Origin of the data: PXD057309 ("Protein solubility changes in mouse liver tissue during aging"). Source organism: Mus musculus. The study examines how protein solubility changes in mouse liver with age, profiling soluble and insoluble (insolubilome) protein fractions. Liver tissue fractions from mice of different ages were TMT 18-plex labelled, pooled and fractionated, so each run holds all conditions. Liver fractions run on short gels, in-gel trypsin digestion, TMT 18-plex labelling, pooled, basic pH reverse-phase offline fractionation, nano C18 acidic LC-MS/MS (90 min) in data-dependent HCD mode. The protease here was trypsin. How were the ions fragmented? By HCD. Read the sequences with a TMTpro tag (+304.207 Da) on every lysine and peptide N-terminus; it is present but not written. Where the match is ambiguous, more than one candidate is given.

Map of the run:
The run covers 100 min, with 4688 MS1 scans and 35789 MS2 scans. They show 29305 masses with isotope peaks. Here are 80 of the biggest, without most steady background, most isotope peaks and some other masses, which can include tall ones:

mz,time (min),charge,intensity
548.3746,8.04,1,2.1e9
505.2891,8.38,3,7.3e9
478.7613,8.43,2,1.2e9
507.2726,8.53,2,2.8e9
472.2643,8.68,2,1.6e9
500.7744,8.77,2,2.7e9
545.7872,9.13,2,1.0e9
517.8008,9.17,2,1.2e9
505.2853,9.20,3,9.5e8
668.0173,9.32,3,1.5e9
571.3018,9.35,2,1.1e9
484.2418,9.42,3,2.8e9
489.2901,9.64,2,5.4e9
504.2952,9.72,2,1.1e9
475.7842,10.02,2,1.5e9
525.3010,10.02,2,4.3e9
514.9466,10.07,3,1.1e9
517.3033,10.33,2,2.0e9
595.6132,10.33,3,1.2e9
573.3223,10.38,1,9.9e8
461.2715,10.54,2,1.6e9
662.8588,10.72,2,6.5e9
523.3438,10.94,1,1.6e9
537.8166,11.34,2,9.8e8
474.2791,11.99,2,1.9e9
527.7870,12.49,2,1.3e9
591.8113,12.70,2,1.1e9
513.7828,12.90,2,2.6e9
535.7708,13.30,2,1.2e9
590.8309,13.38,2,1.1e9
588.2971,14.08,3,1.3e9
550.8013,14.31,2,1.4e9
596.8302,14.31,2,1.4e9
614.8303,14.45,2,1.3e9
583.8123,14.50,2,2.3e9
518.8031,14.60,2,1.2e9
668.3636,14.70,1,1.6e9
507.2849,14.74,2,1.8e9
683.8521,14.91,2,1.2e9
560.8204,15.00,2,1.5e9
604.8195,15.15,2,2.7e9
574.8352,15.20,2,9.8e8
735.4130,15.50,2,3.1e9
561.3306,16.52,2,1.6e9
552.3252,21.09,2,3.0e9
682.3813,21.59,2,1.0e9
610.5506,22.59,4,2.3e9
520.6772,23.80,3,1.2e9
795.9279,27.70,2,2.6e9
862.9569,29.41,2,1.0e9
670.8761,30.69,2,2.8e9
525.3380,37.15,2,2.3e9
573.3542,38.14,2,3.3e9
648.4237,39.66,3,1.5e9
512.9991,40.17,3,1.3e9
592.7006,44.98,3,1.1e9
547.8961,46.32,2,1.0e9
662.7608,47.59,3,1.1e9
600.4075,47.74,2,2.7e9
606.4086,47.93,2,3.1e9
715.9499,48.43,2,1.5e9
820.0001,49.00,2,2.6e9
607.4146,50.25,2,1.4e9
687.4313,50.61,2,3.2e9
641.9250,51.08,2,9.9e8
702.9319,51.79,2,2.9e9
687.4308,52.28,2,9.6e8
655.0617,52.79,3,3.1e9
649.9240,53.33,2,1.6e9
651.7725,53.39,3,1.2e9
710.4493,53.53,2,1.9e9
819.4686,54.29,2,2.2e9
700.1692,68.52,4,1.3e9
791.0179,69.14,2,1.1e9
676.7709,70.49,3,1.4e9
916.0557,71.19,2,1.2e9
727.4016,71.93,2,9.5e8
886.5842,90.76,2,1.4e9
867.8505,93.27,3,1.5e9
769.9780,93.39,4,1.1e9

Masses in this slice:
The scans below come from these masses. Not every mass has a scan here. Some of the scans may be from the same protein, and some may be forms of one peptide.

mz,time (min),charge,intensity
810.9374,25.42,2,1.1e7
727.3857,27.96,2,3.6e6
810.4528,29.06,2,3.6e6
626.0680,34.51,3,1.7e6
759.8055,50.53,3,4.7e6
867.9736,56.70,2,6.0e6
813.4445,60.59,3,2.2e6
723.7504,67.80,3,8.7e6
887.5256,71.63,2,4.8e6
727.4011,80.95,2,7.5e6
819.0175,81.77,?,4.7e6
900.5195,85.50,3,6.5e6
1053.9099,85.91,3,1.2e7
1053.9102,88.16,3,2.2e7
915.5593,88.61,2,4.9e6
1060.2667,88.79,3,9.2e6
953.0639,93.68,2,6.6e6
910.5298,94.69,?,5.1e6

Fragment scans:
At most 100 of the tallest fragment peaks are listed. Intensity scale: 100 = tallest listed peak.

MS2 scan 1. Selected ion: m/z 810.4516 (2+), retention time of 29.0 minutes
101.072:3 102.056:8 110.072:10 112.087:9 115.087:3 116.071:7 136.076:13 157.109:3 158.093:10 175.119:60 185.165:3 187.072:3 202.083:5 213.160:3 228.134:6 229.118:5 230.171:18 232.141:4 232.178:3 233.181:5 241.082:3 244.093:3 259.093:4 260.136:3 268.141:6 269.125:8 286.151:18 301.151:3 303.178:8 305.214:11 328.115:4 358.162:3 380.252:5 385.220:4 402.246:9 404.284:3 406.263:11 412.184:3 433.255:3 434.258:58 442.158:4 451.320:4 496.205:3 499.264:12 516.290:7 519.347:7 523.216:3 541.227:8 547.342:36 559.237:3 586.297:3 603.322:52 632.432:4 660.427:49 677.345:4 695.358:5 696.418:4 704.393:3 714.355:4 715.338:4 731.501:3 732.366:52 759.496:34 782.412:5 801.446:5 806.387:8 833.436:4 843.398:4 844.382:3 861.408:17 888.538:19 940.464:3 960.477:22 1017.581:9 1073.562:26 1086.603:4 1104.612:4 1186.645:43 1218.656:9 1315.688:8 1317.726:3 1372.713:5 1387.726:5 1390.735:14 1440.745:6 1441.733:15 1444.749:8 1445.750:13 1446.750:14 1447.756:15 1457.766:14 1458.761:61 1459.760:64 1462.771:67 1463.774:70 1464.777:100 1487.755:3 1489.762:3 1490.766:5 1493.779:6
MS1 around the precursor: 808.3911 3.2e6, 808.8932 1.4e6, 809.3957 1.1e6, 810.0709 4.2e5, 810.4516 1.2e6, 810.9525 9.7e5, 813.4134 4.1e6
ID: EILVEESNVQR - high, 99%
Protein: Serine/threonine-protein phosphatase 4 catalytic subunit (Ppp4c, P97470)
Fragment matches: y1 at 175.119 | b1 at 434.258 | y5 at 603.322 | y6 at 732.366 | b3 at 660.427 | y10 at 1186.645 | b2 at 547.342 | b4 at 759.496 | y9 at 1073.562 | y8 at 960.477 | b5 at 888.538 | y2-NH3 at 286.151 | y7 at 861.408 | y4-NH3 at 499.264 | a1 at 406.263 | whole tag at 305.214 | y1-NH3 at 158.093 | b8 at 1218.656 | y3 at 402.246 | b6 at 1017.581 | R-NH3 immonium at 112.087 | y2 at 303.178 | E immonium at 102.056 | y4 at 516.290 | a2 at 519.347 | int(VQ) at 228.134 | int(SN) at 202.083 | prec-H2O^2 at 801.446 | int(VE) at 229.118 | b7 at 1104.612 | y6-NH3 at 715.338 | y3-NH3 at 385.220 | a3 at 632.432 | y6-H2O at 714.355 | int(EE) at 259.093 | y7-H2O at 843.398 | b7-H2O at 1086.603 | y5-NH3 at 586.297 | int(SNV) at 301.151 | y1-H2O at 157.109 | y7-NH3 at 844.382 | Q immonium at 101.072 | a4 at 731.501 | b9 at 1317.726 | int(LV) at 213.160 | int(LV-CO) at 185.165 | int(EE-H2O) at 241.082 | int(VEE) at 358.162

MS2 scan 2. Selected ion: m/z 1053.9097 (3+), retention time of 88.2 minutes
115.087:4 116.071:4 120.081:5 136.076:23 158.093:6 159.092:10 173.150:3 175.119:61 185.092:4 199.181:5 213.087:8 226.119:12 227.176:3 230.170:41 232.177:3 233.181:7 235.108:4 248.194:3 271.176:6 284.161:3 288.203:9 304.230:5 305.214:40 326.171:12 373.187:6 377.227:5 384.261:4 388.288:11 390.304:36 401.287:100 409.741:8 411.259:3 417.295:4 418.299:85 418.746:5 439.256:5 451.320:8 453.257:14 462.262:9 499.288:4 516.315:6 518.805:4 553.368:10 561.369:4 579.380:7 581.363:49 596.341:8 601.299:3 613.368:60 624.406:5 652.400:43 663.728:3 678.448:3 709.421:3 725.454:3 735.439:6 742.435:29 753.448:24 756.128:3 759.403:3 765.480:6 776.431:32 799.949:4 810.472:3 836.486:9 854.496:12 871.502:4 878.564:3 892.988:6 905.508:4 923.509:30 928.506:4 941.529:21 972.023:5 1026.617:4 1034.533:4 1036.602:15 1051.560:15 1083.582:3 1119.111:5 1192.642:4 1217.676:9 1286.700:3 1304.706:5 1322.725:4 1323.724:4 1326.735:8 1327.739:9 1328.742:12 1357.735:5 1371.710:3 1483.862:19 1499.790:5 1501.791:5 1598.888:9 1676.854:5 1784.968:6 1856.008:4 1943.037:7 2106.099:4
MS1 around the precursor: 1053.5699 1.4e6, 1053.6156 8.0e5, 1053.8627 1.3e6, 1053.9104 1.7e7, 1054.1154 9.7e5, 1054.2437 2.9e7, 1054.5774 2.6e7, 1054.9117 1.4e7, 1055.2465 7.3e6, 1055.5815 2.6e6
ID: LYATTSLYSAWDKQFYPDLIR - high, 99%
Protein: Methanethiol oxidase (Selenbp1, P17563)
Fragment matches: y3 at 401.287 | b1 at 418.299 | y1 at 175.119 | y5 at 613.368 | b2 at 581.363 | b3 at 652.400 | whole tag at 305.214 | a1 at 390.304 | y6 at 776.431 | y7 at 923.509 | y9^2 at 742.435 | b4 at 753.448 | Y immonium at 136.076 | b6 at 941.529 | y9 at 1483.862 | b7-H2O at 1036.602 | y8 at 1051.560 | int(PDL) at 326.171 | b5 at 854.496 | W immonium at 159.092 | a2 at 553.368 | y10 at 1598.888 | b8 at 1217.676 | b5-H2O at 836.486 | y2 at 288.203 | y5-NH3 at 596.341 | int(PD) at 213.087 | y13 at 1943.037 | y11 at 1784.968 | y11^2 at 892.988 | b4-H2O at 735.439 | y4 at 516.315 | y1-NH3 at 158.093 | y2-NH3 at 271.176 | a3 at 624.406 | b10-H2O at 1357.735 | b9 at 1304.706 | y13^2 at 972.023 | F immonium at 120.081 | b12 at 1676.854 | b14^2 at 1119.111 | int(LI-CO) at 199.181 | int(PDLI) at 439.256 | y14 at 2106.099 | y8-NH3 at 1034.533 | y4-NH3 at 499.288 | y10^2 at 799.949 | y3-NH3 at 384.261 | y12^2 at 928.506 | b15^2 at 1192.642 | int(KQ) at 561.369 | y12 at 1856.008 | int(PD-CO) at 185.092 | int(YA) at 235.108 | int(KQFY) at 871.502 | int(LI) at 227.176 | b9-H2O at 1286.700 | y20^2 at 1371.710 | y6-NH3 at 759.403 | a4 at 725.454

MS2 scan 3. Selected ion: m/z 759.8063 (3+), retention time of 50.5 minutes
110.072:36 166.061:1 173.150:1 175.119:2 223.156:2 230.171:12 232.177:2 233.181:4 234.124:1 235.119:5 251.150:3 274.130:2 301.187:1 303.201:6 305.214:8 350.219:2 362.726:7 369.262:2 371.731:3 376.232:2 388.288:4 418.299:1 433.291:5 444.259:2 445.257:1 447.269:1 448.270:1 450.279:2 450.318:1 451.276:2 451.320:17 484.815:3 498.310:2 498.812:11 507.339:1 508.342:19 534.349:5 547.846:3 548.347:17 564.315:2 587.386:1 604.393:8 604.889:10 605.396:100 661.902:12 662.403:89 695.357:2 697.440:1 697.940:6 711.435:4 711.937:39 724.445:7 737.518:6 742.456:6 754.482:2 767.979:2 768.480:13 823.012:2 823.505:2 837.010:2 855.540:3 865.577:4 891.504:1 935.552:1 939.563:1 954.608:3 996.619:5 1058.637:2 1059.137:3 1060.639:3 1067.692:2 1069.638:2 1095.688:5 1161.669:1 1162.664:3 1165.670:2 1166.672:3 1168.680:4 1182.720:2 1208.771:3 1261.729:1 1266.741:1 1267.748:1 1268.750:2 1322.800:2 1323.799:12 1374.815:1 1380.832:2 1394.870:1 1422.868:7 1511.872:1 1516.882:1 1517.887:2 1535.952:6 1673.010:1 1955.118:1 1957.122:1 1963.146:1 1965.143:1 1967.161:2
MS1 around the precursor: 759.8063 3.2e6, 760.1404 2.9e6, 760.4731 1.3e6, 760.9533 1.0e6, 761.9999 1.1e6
ID: KQMVIDVLHPGK - high, 99%
Protein: Small ribosomal subunit protein eS24 (Rps24, P62849)
Fragment matches: y3 at 605.396 | b6^2 at 662.403 | b7^2 at 711.937 | H immonium at 110.072 | y2 at 508.342 | y1 at 451.320 | b4^2 at 548.347 | b8^2 at 768.480 | b6 at 1323.799 | b3^2 at 498.812 | b5^2 at 604.889 | whole tag at 305.214 | y4-H2O at 724.445 | b7 at 1422.868 | y4 at 742.456 | y3^2 at 303.201 | b1 at 737.518 | b8 at 1535.952 | b4 at 1095.688 | int(HP) at 235.119 | b3 at 996.619 | b2^2 at 433.291 | b2 at 865.577 | b5 at 1208.771 | int(LH) at 251.150 | y5 at 855.540 | y4^2 at 371.731 | y6 at 954.608 | int(VLH) at 350.219 | y7 at 1069.638 | b9^2 at 837.010 | a4 at 1067.692 | int(LH-CO) at 223.156 | b1^2 at 369.262 | y8 at 1182.720 | b9 at 1673.010 | y3-H2O at 587.386 | int(VLHP) at 447.269 | a7 at 1394.870

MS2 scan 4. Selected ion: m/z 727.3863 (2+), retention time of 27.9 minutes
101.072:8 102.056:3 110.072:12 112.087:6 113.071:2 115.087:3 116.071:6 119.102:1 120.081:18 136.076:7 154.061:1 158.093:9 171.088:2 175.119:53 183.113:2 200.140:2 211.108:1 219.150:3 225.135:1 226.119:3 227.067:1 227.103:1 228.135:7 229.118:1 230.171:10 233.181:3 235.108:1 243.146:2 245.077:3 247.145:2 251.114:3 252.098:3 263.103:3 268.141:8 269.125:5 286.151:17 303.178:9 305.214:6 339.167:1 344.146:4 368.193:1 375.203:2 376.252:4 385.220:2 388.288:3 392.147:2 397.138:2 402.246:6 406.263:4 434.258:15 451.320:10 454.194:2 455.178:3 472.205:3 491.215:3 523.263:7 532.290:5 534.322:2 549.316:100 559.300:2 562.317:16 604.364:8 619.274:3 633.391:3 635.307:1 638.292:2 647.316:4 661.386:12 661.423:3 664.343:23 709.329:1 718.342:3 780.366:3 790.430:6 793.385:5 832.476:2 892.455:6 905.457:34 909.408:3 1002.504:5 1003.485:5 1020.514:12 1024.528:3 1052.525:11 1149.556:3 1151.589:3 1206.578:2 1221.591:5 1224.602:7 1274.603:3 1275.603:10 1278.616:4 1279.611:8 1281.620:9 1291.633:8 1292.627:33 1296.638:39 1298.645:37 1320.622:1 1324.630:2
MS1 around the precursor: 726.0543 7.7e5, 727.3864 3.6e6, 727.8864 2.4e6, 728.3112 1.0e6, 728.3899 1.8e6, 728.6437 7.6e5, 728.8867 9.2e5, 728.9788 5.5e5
ID: EQVEDFVQR - high, 99%
Protein: Chromodomain-helicase-DNA-binding protein 1-like (Chd1l, Q9CXF7)
Fragment matches: y4 at 549.316 | y1 at 175.119 | b5 at 905.457 | y5 at 664.343 | F immonium at 120.081 | y2-NH3 at 286.151 | b2 at 562.317 | b1 at 434.258 | y8 at 1020.514 | b3 at 661.386 | b6 at 1052.525 | y2 at 303.178 | y1-NH3 at 158.093 | Q immonium at 101.072 | int(QV) at 228.135 | R-NH3 immonium at 112.087 | b4 at 790.430 | y7 at 892.455 | whole tag at 305.214 | y3 at 402.246 | y4-NH3 at 532.290 | y8-H2O at 1002.504 | y8-NH3 at 1003.485 | y6 at 793.385 | int(VED) at 344.146 | y5-NH3 at 647.316 | a1 at 406.263 | int(ED) at 245.077 | int(DF) at 263.103 | int(VEDF) at 491.215 | int(FV-CO) at 219.150 | E immonium at 102.056 | int(QVED) at 472.205 | a3 at 633.391 | b7 at 1151.589 | a6 at 1024.528 | int(FVQ) at 375.203 | int(QV-CO) at 200.140 | a2 at 534.322 | int(EDF) at 392.147 | y3-NH3 at 385.220 | int(FV) at 247.145 | int(DF-CO) at 235.108 | int(ED-H2O) at 227.067 | int(VE) at 229.118 | int(VE-H2O) at 211.108

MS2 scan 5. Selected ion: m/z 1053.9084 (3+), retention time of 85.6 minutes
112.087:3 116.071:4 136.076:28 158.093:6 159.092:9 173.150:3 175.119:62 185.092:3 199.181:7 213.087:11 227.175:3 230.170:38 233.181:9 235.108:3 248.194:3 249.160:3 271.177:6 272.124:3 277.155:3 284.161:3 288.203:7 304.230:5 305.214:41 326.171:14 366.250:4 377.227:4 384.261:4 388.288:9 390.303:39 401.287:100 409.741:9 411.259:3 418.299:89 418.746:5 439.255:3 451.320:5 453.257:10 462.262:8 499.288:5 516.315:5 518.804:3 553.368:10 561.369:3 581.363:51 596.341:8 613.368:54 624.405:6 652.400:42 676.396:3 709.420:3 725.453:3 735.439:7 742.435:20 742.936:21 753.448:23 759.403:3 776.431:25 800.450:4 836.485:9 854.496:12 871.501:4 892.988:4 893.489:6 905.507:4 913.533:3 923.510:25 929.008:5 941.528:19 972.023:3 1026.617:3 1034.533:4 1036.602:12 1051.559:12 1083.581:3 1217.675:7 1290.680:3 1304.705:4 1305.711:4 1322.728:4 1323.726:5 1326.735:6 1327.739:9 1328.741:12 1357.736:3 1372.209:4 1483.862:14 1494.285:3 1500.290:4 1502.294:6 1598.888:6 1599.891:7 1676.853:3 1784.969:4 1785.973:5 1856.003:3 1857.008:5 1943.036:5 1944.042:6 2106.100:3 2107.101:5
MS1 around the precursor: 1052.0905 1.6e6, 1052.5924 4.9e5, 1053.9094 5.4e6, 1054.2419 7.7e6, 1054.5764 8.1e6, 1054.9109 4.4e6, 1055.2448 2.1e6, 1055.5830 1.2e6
Same precursor as scan 2, but 3 min earlier. Recurring here: that scan's y9^2, y10, y11, y11^2, y12, y13, y13^2 and y14.
ID: LYATTSLYSAWDKQFYPDLIR - high, 99%
Protein: Methanethiol oxidase (Selenbp1, P17563)
Fragment matches: y3 at 401.287 | b1 at 418.299 | y1 at 175.119 | y5 at 613.368 | b2 at 581.363 | b3 at 652.400 | whole tag at 305.214 | a1 at 390.303 | Y immonium at 136.076 | y6 at 776.431 | b4 at 753.448 | y9^2 13C at 742.936 | y9^2 at 742.435 | b6 at 941.528 | int(PDL) at 326.171 | y9 at 1483.862 | b7-H2O at 1036.602 | b5 at 854.496 | y8 at 1051.559 | int(PD) at 213.087 | a2 at 553.368 | b5-H2O at 836.485 | W immonium at 159.092 | y5-NH3 at 596.341 | y2 at 288.203 | y10 13C at 1599.891 | b4-H2O at 735.439 | b8 at 1217.675 | int(LI-CO) at 199.181 | y13 13C at 1944.042 | y11^2 13C at 893.489 | y10 at 1598.888 | a3 at 624.405 | y2-NH3 at 271.177 | y1-NH3 at 158.093 | y4-NH3 at 499.288 | y11 13C at 1785.973 | y14 13C at 2107.101 | y4 at 516.315 | y13 at 1943.036 | y12 13C at 1857.008 | y8-NH3 at 1034.533 | y11^2 at 892.988 | b9 13C at 1305.711 | b9 at 1304.705 | y3-NH3 at 384.261 | y11 at 1784.969 | int(KQFY) at 871.501 | a4 at 725.453 | int(PD-CO) at 185.092 | int(PDLI) at 439.255 | a6 at 913.533 | R-NH3 immonium at 112.087 | y6-NH3 at 759.403 | b10-H2O at 1357.736 | int(LY-CO) at 249.160 | int(YA) at 235.108 | int(KQ) at 561.369 | int(LI) at 227.175 | y14 at 2106.100 | y13^2 at 972.023 | int(LY) at 277.155 | int(DKQ) at 676.396 | b12 at 1676.853 | y12 at 1856.003

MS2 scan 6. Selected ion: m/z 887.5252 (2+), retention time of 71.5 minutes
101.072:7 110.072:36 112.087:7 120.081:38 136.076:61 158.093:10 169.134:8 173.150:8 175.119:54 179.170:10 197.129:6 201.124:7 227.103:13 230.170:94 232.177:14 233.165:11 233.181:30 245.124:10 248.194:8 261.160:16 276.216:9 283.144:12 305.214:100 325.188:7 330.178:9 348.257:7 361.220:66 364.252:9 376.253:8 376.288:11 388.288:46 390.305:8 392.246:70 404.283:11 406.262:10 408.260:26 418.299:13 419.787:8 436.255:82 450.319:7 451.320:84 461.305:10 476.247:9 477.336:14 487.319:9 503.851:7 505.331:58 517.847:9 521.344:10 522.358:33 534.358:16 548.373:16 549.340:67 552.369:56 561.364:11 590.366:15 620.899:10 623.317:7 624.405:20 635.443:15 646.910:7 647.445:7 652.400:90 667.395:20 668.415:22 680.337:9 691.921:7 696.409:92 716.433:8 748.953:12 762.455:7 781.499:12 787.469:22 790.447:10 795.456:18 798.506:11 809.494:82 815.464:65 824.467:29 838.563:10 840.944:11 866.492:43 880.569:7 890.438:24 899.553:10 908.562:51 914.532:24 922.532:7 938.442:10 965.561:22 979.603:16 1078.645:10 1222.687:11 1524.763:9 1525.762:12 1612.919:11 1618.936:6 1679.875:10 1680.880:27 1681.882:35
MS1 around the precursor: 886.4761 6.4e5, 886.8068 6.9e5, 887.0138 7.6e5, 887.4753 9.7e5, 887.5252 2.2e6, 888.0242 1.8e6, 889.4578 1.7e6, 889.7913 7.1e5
ID: MLFLVAQDTK - high, 99%
Protein: Immunity-related GTPase family M protein 1 (Irgm1, Q60766)
Fragment matches: whole tag at 305.214 | b3 at 696.409 | y1 at 451.320 | b1 at 436.255 | b4 at 809.494 | b2 at 549.340 | y2 at 552.369 | b5 at 908.562 | y5 at 866.492 | F immonium at 120.081 | a1 at 408.260 | y6 at 965.561 | a3 at 668.415 | y3 at 667.395 | y4 at 795.456 | b6 at 979.603 | y2-H2O at 534.358 | a4 at 781.499 | b8 at 1222.687 | y7 at 1078.645 | a2 at 521.344 | Q immonium at 101.072 | a5 at 880.569

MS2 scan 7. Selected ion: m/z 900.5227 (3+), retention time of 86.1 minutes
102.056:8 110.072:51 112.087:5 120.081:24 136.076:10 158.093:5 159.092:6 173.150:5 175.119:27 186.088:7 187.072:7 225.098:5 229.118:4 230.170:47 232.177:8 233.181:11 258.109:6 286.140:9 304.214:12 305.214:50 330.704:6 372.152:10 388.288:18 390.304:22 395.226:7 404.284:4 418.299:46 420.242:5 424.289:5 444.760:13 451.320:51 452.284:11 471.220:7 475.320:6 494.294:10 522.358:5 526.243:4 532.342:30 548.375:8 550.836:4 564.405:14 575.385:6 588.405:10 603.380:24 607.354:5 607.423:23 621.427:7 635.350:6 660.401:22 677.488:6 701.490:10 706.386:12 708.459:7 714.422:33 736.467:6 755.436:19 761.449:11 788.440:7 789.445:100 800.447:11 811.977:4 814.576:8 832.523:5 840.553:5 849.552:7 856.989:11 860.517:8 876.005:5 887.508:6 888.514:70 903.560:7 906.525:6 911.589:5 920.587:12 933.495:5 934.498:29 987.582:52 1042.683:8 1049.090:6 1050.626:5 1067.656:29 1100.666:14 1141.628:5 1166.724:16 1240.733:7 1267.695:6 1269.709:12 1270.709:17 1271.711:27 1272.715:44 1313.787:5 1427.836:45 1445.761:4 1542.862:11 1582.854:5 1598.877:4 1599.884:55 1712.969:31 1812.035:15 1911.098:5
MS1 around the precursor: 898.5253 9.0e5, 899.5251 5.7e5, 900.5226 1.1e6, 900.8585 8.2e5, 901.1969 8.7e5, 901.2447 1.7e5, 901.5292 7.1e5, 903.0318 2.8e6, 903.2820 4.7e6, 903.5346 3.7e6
ID: LNAGEVVIGDGGFVFALEKR - high, 99%
Protein: Betaine--homocysteine S-methyltransferase 1 (Bhmt, O35490)
Fragment matches: b5 at 789.445 | b6 at 888.514 | y12 at 1599.884 | b7 at 987.582 | whole tag at 305.214 | b1 at 418.299 | y10 at 1427.836 | b10 at 1272.715 | y10^2 at 714.422 | y13 at 1712.969 | b2 at 532.342 | y6 at 1067.656 | y1 at 175.119 | F immonium at 120.081 | b3 at 603.380 | y2 at 607.423 | a1 at 390.304 | b4 at 660.401 | y7 at 1166.724 | y14 at 1812.035 | b8 at 1100.666 | y5 at 920.587 | y2^2 at 304.214 | a5 at 761.449 | y13^2 at 856.989 | y12^2 at 800.447 | y5-NH3^2 at 452.284 | y11 at 1542.862 | int(NAGE) at 372.152 | int(GEV) at 286.140 | a6 at 860.517 | E immonium at 102.056 | int(GE) at 187.072 | int(NA) at 186.088 | y5-NH3 at 903.560 | y4 at 849.552 | y14^2 at 906.525 | y3 at 736.467 | a3 at 575.385 | y17^2 at 1049.090 | int(AGE) at 258.109 | y1-NH3 at 158.093 | y12-NH3 at 1582.854 | y6-NH3 at 1050.626 | y8 at 1313.787 | R-NH3 immonium at 112.087 | y15 at 1911.098 | y19^2 at 1141.628 | y4-NH3 at 832.523 | int(EV) at 229.118

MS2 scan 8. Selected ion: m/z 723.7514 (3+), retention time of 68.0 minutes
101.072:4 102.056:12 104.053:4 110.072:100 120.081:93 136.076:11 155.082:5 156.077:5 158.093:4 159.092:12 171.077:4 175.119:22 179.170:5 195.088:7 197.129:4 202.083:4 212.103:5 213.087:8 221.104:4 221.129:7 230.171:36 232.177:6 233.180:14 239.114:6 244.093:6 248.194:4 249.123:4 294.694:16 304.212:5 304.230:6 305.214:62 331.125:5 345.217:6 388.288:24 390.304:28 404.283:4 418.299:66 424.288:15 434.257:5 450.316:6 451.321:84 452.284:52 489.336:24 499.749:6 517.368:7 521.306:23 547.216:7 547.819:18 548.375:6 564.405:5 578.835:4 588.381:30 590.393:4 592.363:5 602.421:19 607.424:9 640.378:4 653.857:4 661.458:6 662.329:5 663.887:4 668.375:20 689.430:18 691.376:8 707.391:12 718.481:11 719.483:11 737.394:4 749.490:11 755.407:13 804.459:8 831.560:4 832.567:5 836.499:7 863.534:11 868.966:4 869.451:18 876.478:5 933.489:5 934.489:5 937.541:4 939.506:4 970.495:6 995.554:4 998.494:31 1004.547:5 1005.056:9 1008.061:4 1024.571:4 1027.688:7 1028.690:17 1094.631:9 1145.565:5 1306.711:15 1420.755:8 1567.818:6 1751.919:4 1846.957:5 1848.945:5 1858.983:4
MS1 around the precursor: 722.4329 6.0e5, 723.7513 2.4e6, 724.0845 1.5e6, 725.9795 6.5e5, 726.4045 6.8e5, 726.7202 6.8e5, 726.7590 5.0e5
ID: LALFNPDVSWDRK - high, 99%
Protein: Cytochrome c oxidase subunit NDUFA4 (Ndufa4, Q62425)
Fragment matches: F immonium at 120.081 | y1 at 451.321 | b1 at 418.299 | whole tag at 305.214 | a1 at 390.304 | b2 at 489.336 | b3 at 602.421 | y6^2 at 547.819 | y8 at 1306.711 | W immonium at 159.092 | b5 at 863.534 | b4 at 749.490 | y6 at 1094.631 | y2 at 607.424 | y9 at 1420.755 | y10 at 1567.818 | y12^2 at 876.478 | y2^2 at 304.212 | y5 at 995.554 | y8^2 at 653.857 | y2-NH3 at 590.393
Probably co-isolated: IPVIGPLK (2+, m/z 722.99): y2 at 564.405 | y3 at 661.458 | y4 at 718.481 | y5 at 831.560 | y7 at 1027.688

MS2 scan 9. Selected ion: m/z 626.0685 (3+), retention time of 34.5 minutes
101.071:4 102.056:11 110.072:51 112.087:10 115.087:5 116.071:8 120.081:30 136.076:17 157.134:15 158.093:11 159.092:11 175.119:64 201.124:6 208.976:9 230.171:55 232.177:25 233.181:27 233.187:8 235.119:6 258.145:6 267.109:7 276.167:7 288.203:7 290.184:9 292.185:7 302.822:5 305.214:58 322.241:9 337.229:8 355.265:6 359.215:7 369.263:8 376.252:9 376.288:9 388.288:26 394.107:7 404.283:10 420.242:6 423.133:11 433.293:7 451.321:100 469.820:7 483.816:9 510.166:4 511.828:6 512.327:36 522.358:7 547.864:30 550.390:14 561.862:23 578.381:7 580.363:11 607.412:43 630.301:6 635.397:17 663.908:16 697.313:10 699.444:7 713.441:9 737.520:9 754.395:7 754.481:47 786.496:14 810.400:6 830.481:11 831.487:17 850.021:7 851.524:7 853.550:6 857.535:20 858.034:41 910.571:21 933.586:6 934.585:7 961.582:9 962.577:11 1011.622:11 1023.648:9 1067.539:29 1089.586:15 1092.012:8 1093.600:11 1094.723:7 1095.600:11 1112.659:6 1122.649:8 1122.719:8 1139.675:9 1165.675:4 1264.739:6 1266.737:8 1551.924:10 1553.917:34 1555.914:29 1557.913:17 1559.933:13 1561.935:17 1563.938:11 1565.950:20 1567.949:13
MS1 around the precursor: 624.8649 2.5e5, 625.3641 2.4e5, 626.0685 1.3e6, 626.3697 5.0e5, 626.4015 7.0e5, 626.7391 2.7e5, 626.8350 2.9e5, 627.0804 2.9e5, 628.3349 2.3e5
ID: KQTGVFGVK - high, 99%
Protein: Active breakpoint cluster region-related protein (Abr, Q5SSL4) (or a close relative)
Fragment matches: y1 at 451.321 | whole tag at 305.214 | y4 at 754.481 | y3 at 607.412 | b4^2 at 512.327 | F immonium at 120.081 | b5^2 at 561.862 | y6 at 910.571 | b6^2 at 635.397 | b7^2 at 663.908 | y2 at 550.390 | y7 at 1011.622 | y8 at 1139.675 | b1 at 737.520 | b4 at 1023.648 | b8^2 at 713.441 | b3^2 at 483.816 | b1^2 at 369.263 | y8-NH3 at 1122.649 | b5 at 1122.719 | a5 at 1094.723 | b2^2 at 433.293 | y5 at 853.550 | int(TGV) at 258.145 | Q immonium at 101.071

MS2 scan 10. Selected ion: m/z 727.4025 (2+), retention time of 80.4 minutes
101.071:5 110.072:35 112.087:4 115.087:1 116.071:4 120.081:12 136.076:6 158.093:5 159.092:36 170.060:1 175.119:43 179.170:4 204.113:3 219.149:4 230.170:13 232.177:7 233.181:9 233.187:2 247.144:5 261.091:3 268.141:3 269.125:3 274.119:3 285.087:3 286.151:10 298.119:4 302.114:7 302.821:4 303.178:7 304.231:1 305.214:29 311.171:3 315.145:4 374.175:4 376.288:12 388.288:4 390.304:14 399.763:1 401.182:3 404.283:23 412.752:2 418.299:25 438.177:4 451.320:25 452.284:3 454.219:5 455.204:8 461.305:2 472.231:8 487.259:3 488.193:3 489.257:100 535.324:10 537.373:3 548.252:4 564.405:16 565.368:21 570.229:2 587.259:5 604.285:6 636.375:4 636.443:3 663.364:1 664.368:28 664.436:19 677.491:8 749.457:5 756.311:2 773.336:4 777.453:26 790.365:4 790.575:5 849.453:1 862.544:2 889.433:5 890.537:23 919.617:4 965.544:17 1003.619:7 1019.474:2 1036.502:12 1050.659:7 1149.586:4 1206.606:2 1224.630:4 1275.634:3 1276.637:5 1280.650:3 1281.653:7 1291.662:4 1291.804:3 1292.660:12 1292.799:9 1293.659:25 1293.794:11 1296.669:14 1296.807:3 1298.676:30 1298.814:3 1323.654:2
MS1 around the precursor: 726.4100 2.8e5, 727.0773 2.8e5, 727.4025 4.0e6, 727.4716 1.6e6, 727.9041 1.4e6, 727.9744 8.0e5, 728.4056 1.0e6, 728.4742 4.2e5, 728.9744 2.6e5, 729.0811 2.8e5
ID: IFVWDWQR - high, 99%
Protein: Methanethiol oxidase (Selenbp1, P17563) (or a close relative)
Fragment matches: y3 at 489.257 | y1 at 175.119 | W immonium at 159.092 | whole tag at 305.214 | b1 at 418.299 | b2 at 565.368 | b3 at 664.436 | b5 at 965.544 | a1 at 390.304 | y7 at 1036.502 | F immonium at 120.081 | y2-NH3 at 286.151 | y3-NH3 at 472.231 | y2 at 303.178 | y4 at 604.285 | y4-NH3 at 587.259 | y1-NH3 at 158.093 | y6 at 889.433 | Q immonium at 101.071 | int(FVWD) at 548.252 | y5-NH3 at 773.336 | y5 at 790.365 | R-NH3 immonium at 112.087 | a3 at 636.443 | int(VWD) at 401.182 | a2 at 537.373 | int(WDW) at 488.193 | y7-NH3 at 1019.474
Probably co-isolated: VMELLLK (2+, m/z 727.47): y1 at 451.320 | b2 at 535.324 | y2 at 564.405 | b3 at 664.368 | y3 at 677.491 | b4 at 777.453 | y4 at 790.575 | b5 at 890.537 | y5 at 919.617 | b6 at 1003.619 | y6 at 1050.659

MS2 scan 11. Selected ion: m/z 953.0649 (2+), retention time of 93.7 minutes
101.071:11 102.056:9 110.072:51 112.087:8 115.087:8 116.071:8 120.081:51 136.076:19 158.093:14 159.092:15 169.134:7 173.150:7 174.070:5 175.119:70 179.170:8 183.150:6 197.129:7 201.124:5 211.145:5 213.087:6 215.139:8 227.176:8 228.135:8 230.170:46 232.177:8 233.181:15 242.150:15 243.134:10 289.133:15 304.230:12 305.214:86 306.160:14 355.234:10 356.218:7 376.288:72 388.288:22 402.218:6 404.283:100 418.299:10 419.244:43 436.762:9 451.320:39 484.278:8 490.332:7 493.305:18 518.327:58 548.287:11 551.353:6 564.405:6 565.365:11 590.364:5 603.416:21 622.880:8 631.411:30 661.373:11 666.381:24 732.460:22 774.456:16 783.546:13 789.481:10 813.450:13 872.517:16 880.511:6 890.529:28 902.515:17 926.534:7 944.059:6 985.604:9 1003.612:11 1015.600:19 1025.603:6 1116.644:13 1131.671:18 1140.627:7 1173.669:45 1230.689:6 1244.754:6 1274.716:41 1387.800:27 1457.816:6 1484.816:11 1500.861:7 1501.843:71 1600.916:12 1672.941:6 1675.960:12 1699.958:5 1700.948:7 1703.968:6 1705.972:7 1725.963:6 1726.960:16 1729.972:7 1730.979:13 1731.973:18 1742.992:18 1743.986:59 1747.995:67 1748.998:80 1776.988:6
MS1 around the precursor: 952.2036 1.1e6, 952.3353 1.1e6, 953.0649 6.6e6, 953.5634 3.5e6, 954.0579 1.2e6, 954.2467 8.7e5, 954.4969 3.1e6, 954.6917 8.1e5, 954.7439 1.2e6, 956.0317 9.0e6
ID: VNLTGTIQLLEIMR - high, 99%
Protein: UDP-glucose 4-epimerase (Gale, Q8R059)
Fragment matches: b1 at 404.283 | whole tag at 305.214 | a1 at 376.288 | y13 at 1501.843 | y1 at 175.119 | b2 at 518.327 | y10 at 1173.669 | y3 at 419.244 | y11 at 1274.716 | b3 at 631.411 | b6 at 890.529 | y12 at 1387.800 | b4 at 732.460 | a3 at 603.416 | y8 at 1015.600 | b8 at 1131.671 | y7 at 902.515 | b6-H2O at 872.517 | y6 at 774.456 | int(IQ) at 242.150 | y2-NH3 at 289.133 | y1-NH3 at 158.093 | y2 at 306.160 | y9 at 1116.644 | y13-NH3 at 1484.816 | y5 at 661.373 | y4 at 548.287 | Q immonium at 101.071 | b7 at 1003.612 | int(IQL) at 355.234 | b5 at 789.481 | int(LE) at 243.134 | b7-H2O at 985.604 | E immonium at 102.056 | int(LL) at 227.176 | int(NL) at 228.135 | int(LT) at 215.139 | int(QLLE) at 484.278 | R-NH3 immonium at 112.087 | int(LT-H2O) at 197.129 | a2 at 490.332 | int(LLE) at 356.218 | b9 at 1244.754 | y3-NH3 at 402.218 | prec-H2O^2 at 944.059

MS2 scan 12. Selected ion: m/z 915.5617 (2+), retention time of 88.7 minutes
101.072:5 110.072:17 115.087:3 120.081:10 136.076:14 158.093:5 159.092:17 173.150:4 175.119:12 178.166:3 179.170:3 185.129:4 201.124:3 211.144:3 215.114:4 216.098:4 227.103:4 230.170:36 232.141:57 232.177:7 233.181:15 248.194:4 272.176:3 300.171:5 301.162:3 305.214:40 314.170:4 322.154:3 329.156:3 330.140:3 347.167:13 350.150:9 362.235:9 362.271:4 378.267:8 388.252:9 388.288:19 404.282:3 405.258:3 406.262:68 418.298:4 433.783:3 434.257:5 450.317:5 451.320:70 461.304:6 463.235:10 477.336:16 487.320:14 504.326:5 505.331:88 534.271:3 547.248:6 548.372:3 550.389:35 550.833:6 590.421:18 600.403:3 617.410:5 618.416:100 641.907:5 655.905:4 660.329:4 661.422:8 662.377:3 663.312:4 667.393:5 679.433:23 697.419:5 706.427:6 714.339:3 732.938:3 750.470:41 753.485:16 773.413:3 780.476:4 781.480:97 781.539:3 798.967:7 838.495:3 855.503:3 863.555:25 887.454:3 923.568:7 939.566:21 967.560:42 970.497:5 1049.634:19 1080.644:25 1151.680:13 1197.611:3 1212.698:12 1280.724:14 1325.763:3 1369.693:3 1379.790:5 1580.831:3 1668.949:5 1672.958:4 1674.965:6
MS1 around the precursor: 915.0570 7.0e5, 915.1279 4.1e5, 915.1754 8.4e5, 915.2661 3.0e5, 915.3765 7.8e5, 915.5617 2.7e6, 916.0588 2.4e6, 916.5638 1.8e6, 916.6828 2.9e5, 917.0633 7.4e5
ID: TVIYWLAEVK - high, 99%
Protein: Bis(5'-nucleosyl)-tetraphosphatase [asymmetrical] (Nudt2, P56380)
Fragment matches: b3 at 618.416 | b4 at 781.480 | b2 at 505.331 | y1 at 451.320 | b1 at 406.262 | b5 at 967.560 | y4 at 750.470 | whole tag at 305.214 | y2 at 550.389 | y5 at 863.555 | b6 at 1080.644 | y3 at 679.433 | a5 at 939.566 | y6 at 1049.634 | a3 at 590.421 | W immonium at 159.092 | a2 at 477.336 | a4 at 753.485 | b2-H2O at 487.320 | b8 at 1280.724 | Y immonium at 136.076 | b7 at 1151.680 | y7 at 1212.698 | int(IYW) at 463.235 | int(YW) at 350.150 | y3-H2O at 661.422 | a1 at 378.267 | b9 at 1379.790 | int(WL) at 300.171 | int(LA) at 185.129 | int(LAE) at 314.170 | int(YWLA) at 534.271 | int(YW-CO) at 322.154 | int(WL-CO) at 272.176 | b3-H2O at 600.403

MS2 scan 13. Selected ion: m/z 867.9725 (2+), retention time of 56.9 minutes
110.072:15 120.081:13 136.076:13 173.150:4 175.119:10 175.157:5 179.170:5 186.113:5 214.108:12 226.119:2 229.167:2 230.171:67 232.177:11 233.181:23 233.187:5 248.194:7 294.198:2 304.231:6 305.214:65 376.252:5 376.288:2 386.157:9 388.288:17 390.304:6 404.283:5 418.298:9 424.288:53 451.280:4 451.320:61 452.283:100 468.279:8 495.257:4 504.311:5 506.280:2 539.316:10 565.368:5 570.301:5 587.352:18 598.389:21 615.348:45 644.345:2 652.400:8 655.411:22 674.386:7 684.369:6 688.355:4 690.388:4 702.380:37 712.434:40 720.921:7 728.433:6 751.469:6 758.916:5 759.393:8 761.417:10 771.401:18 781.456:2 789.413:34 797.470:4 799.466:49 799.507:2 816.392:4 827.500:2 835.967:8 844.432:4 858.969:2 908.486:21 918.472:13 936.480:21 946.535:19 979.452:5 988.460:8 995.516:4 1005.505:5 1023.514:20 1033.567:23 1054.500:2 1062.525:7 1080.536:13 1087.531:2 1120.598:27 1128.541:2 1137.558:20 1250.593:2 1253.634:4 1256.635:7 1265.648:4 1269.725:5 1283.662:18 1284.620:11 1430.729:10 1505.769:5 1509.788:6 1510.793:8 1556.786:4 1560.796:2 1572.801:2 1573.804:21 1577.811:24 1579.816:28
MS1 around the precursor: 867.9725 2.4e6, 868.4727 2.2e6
ID: FYSSFSGGFK - high, 99%
Protein: von Willebrand factor A domain-containing protein 5A (Vwa5a, Q99KC8)
Fragment matches: b1 at 452.283 | whole tag at 305.214 | y1 at 451.320 | a1 at 424.288 | y5 at 799.466 | b2 at 615.348 | y4 at 712.434 | b3 at 702.380 | b4 at 789.413 | y8 at 1120.598 | y7 at 1033.567 | y3 at 655.411 | y2 at 598.389 | a5 at 908.486 | b5 at 936.480 | b6 at 1023.514 | b8 at 1137.558 | y6 at 946.535 | a2 at 587.352 | b4-H2O at 771.401 | y9 at 1283.662 | b5-H2O at 918.472 | Y immonium at 136.076 | F immonium at 120.081 | b7 at 1080.536 | b9 at 1284.620 | a4 at 761.417 | a3 at 674.386 | a9 at 1256.635 | b7-H2O at 1062.525 | b3-H2O at 684.369 | b6-H2O at 1005.505 | y9-H2O at 1265.648 | a6 at 995.516 | prec-H2O^2 at 858.969 | y5-H2O at 781.456

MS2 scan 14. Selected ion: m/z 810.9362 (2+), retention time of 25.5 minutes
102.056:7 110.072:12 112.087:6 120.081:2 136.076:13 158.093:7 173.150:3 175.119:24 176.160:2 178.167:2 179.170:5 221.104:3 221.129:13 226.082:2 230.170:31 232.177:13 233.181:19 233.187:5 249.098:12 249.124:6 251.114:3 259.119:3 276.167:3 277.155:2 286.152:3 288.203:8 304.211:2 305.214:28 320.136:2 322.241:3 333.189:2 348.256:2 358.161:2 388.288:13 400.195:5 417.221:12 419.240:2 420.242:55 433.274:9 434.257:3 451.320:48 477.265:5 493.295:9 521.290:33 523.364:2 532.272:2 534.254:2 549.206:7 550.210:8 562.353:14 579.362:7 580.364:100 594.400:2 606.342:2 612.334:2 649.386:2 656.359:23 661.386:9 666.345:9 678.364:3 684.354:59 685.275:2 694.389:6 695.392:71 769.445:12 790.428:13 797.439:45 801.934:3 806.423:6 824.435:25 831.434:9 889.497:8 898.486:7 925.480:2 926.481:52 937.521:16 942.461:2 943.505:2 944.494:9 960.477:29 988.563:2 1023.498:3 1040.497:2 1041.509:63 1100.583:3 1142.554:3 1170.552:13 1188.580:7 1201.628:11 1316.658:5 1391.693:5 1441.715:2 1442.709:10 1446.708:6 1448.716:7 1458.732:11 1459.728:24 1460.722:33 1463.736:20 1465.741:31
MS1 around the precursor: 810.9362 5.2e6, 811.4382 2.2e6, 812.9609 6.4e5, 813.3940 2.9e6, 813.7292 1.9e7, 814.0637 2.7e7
ID: QLDEVVSENQR - fairly high, 90%
Protein: Cyclic AMP-dependent transcription factor ATF-6 alpha (Atf6, F6VAN0)
Fragment matches: y8 at 960.477 | whole tag at 305.214 | y1 at 175.119 | b4 at 790.428 | y3 at 417.221 | b3 at 661.386 | y7 at 831.434 | b1 at 433.274 | b5 at 889.497 | y1-NH3 at 158.093 | y10 at 1188.580 | E immonium at 102.056 | R-NH3 immonium at 112.087 | y3-NH3 at 400.195 | y2-NH3 at 286.152 | b6 at 988.563 | y8-H2O at 942.461

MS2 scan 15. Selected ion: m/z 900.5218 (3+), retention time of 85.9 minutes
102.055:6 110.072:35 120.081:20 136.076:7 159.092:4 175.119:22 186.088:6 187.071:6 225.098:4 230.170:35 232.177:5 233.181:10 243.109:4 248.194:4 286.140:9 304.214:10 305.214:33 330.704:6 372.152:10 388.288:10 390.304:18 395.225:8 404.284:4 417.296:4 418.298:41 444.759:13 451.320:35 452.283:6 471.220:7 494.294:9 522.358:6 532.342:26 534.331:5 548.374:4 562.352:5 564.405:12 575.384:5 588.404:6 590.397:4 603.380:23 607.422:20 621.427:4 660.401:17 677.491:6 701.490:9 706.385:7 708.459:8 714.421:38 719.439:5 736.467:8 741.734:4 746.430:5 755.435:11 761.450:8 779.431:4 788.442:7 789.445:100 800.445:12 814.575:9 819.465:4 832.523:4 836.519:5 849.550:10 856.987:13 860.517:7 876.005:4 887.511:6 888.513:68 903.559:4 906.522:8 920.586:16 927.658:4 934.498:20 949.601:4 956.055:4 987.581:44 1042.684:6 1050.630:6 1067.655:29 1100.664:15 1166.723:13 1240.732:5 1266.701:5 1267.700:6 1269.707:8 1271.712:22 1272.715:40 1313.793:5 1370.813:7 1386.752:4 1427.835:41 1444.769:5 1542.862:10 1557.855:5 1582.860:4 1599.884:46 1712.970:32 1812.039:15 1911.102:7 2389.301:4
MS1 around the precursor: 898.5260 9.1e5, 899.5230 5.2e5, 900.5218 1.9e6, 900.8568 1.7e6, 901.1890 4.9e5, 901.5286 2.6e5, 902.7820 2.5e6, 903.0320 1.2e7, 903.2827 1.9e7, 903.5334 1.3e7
The same precursor as scan 7 and at about the same time. Shared peaks include scan 7's y11, y12, y12^2, y13, y13^2, y14, y14^2 and y15.
ID: LNAGEVVIGDGGFVFALEKR - high, 99%
Protein: Betaine--homocysteine S-methyltransferase 1 (Bhmt, O35490)
Fragment matches: b5 at 789.445 | b6 at 888.513 | y12 at 1599.884 | b7 at 987.581 | y10 at 1427.835 | b1 at 418.298 | b10 at 1272.715 | y10^2 at 714.421 | whole tag at 305.214 | y13 at 1712.970 | y6 at 1067.655 | b2 at 532.342 | b3 at 603.380 | y1 at 175.119 | F immonium at 120.081 | y2 at 607.422 | a1 at 390.304 | b4 at 660.401 | y5 at 920.586 | y14 at 1812.039 | b8 at 1100.664 | y7 at 1166.723 | y13^2 at 856.987 | y12^2 at 800.445 | y2^2 at 304.214 | int(NAGE) at 372.152 | y11 at 1542.862 | y4 at 849.550 | int(GEV) at 286.140 | y3 at 736.467 | y14^2 at 906.522 | a5 at 761.450 | y9 at 1370.813 | a6 at 860.517 | y15 at 1911.102 | int(GE) at 187.071 | int(NA) at 186.088 | y6-NH3 at 1050.630 | y5-NH3^2 at 452.283 | E immonium at 102.055 | y8 at 1313.793 | y3-NH3 at 719.439 | a3 at 575.384 | int(EK) at 562.352 | y6^2 at 534.331 | y4-NH3 at 832.523 | y5-NH3 at 903.559 | y2-NH3 at 590.397 | b12 at 1386.752 | y12-NH3 at 1582.860 | y15^2 at 956.055 | int(NAG) at 243.109

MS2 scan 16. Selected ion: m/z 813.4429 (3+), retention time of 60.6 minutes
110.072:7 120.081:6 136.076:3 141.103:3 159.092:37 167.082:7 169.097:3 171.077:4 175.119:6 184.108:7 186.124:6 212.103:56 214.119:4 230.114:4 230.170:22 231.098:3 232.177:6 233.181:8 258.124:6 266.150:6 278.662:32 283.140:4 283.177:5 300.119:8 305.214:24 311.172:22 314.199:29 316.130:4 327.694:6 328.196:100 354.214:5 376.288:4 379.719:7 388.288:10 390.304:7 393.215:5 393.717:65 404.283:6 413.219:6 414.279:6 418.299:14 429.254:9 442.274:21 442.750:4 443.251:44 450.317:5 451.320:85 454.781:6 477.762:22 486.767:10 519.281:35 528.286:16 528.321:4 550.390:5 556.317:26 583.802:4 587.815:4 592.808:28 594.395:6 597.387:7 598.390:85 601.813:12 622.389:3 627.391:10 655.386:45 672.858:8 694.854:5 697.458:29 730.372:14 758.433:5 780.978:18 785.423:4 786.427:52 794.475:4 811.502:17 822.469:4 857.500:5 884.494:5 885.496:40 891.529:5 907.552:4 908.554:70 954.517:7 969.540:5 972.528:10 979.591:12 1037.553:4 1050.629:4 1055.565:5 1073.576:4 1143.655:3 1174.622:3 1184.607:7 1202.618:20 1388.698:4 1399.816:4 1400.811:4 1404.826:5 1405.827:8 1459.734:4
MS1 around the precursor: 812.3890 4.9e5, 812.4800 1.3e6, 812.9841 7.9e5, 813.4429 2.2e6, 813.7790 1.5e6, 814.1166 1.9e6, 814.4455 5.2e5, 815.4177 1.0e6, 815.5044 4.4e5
ID: HNVMVSTEWAAPNVFK - high, 99%
Protein: Methanethiol oxidase (Selenbp1, P17563) (or a close relative)
Fragment matches: b3^2 at 328.196 | y2 at 598.390 | y1 at 451.320 | y5 at 908.554 | b4^2 at 393.717 | int(PN) at 212.103 | b4 at 786.427 | b3 at 655.386 | b5^2 at 443.251 | b5 at 885.496 | W immonium at 159.092 | b2^2 at 278.662 | y3 at 697.458 | b8-H2O^2 at 592.808 | b2 at 556.317 | whole tag at 305.214 | int(PNV) at 311.172 | b6-H2O^2 at 477.762 | b1 at 442.274 | b8 at 1202.618 | y4 at 811.502 | b7-H2O^2 at 528.286 | b10^2 at 730.372 | y6 at 979.591 | b8^2 at 601.813 | a3 at 627.391 | b6^2 at 486.767 | b6 at 972.528 | int(PN-CO) at 184.108 | b8-H2O at 1184.607 | b6-H2O at 954.517 | H immonium at 110.072 | int(NV-CO) at 186.124 | a1 at 414.279 | int(WA) at 258.124 | F immonium at 120.081 | y5^2 at 454.781 | b7-H2O at 1055.565 | b9^2 at 694.854 | a5 at 857.500 | y5-NH3 at 891.529 | a4 at 758.433 | int(APN) at 283.140 | y7 at 1050.629 | b9 at 1388.698 | y4-NH3 at 794.475 | a2 at 528.321 | b7 at 1073.576 | int(EW) at 316.130 | b10 at 1459.734 | int(NV) at 214.119 | a8 at 1174.622 | int(AP) at 169.097 | int(TE) at 231.098 | int(AP-CO) at 141.103

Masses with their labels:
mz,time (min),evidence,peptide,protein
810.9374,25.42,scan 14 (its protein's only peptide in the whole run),QLDEVVSENQR,Atf6 (rests on one peptide)
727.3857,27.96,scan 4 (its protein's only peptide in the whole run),EQVEDFVQR,Chd1l (rests on one peptide)
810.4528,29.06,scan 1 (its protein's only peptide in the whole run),EILVEESNVQR,Ppp4c (rests on one peptide)
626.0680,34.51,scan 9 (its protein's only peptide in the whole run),KQTGVFGVK,Abr (or a close relative) (rests on one peptide)
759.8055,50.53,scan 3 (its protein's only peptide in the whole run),KQMVIDVLHPGK,Rps24 (rests on one peptide)
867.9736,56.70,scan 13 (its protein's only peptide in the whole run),FYSSFSGGFK,Vwa5a (rests on one peptide)
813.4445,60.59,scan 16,HNVMVSTEWAAPNVFK,Selenbp1 (or a close relative)
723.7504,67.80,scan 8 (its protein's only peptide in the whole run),LALFNPDVSWDRK,Ndufa4 (rests on one peptide)
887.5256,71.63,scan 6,MLFLVAQDTK,Irgm1
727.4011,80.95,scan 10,IFVWDWQR,Selenbp1 (or a close relative)
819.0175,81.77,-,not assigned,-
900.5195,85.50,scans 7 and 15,LNAGEVVIGDGGFVFALEKR,Bhmt
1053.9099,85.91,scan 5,LYATTSLYSAWDKQFYPDLIR,Selenbp1
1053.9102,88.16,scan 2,LYATTSLYSAWDKQFYPDLIR,Selenbp1
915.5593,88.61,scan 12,TVIYWLAEVK,Nudt2
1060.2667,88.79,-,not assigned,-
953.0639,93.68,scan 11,VNLTGTIQLLEIMR,Gale
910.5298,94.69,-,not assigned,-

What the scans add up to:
- Scans 2, 5, 10 and 16: 3 peptides of Methanethiol oxidase (Selenbp1, P17563). These scans cover residues 196-211, 228-235 and 399-419 of its 472 residues. 2 of the peptides could also come from a close relative.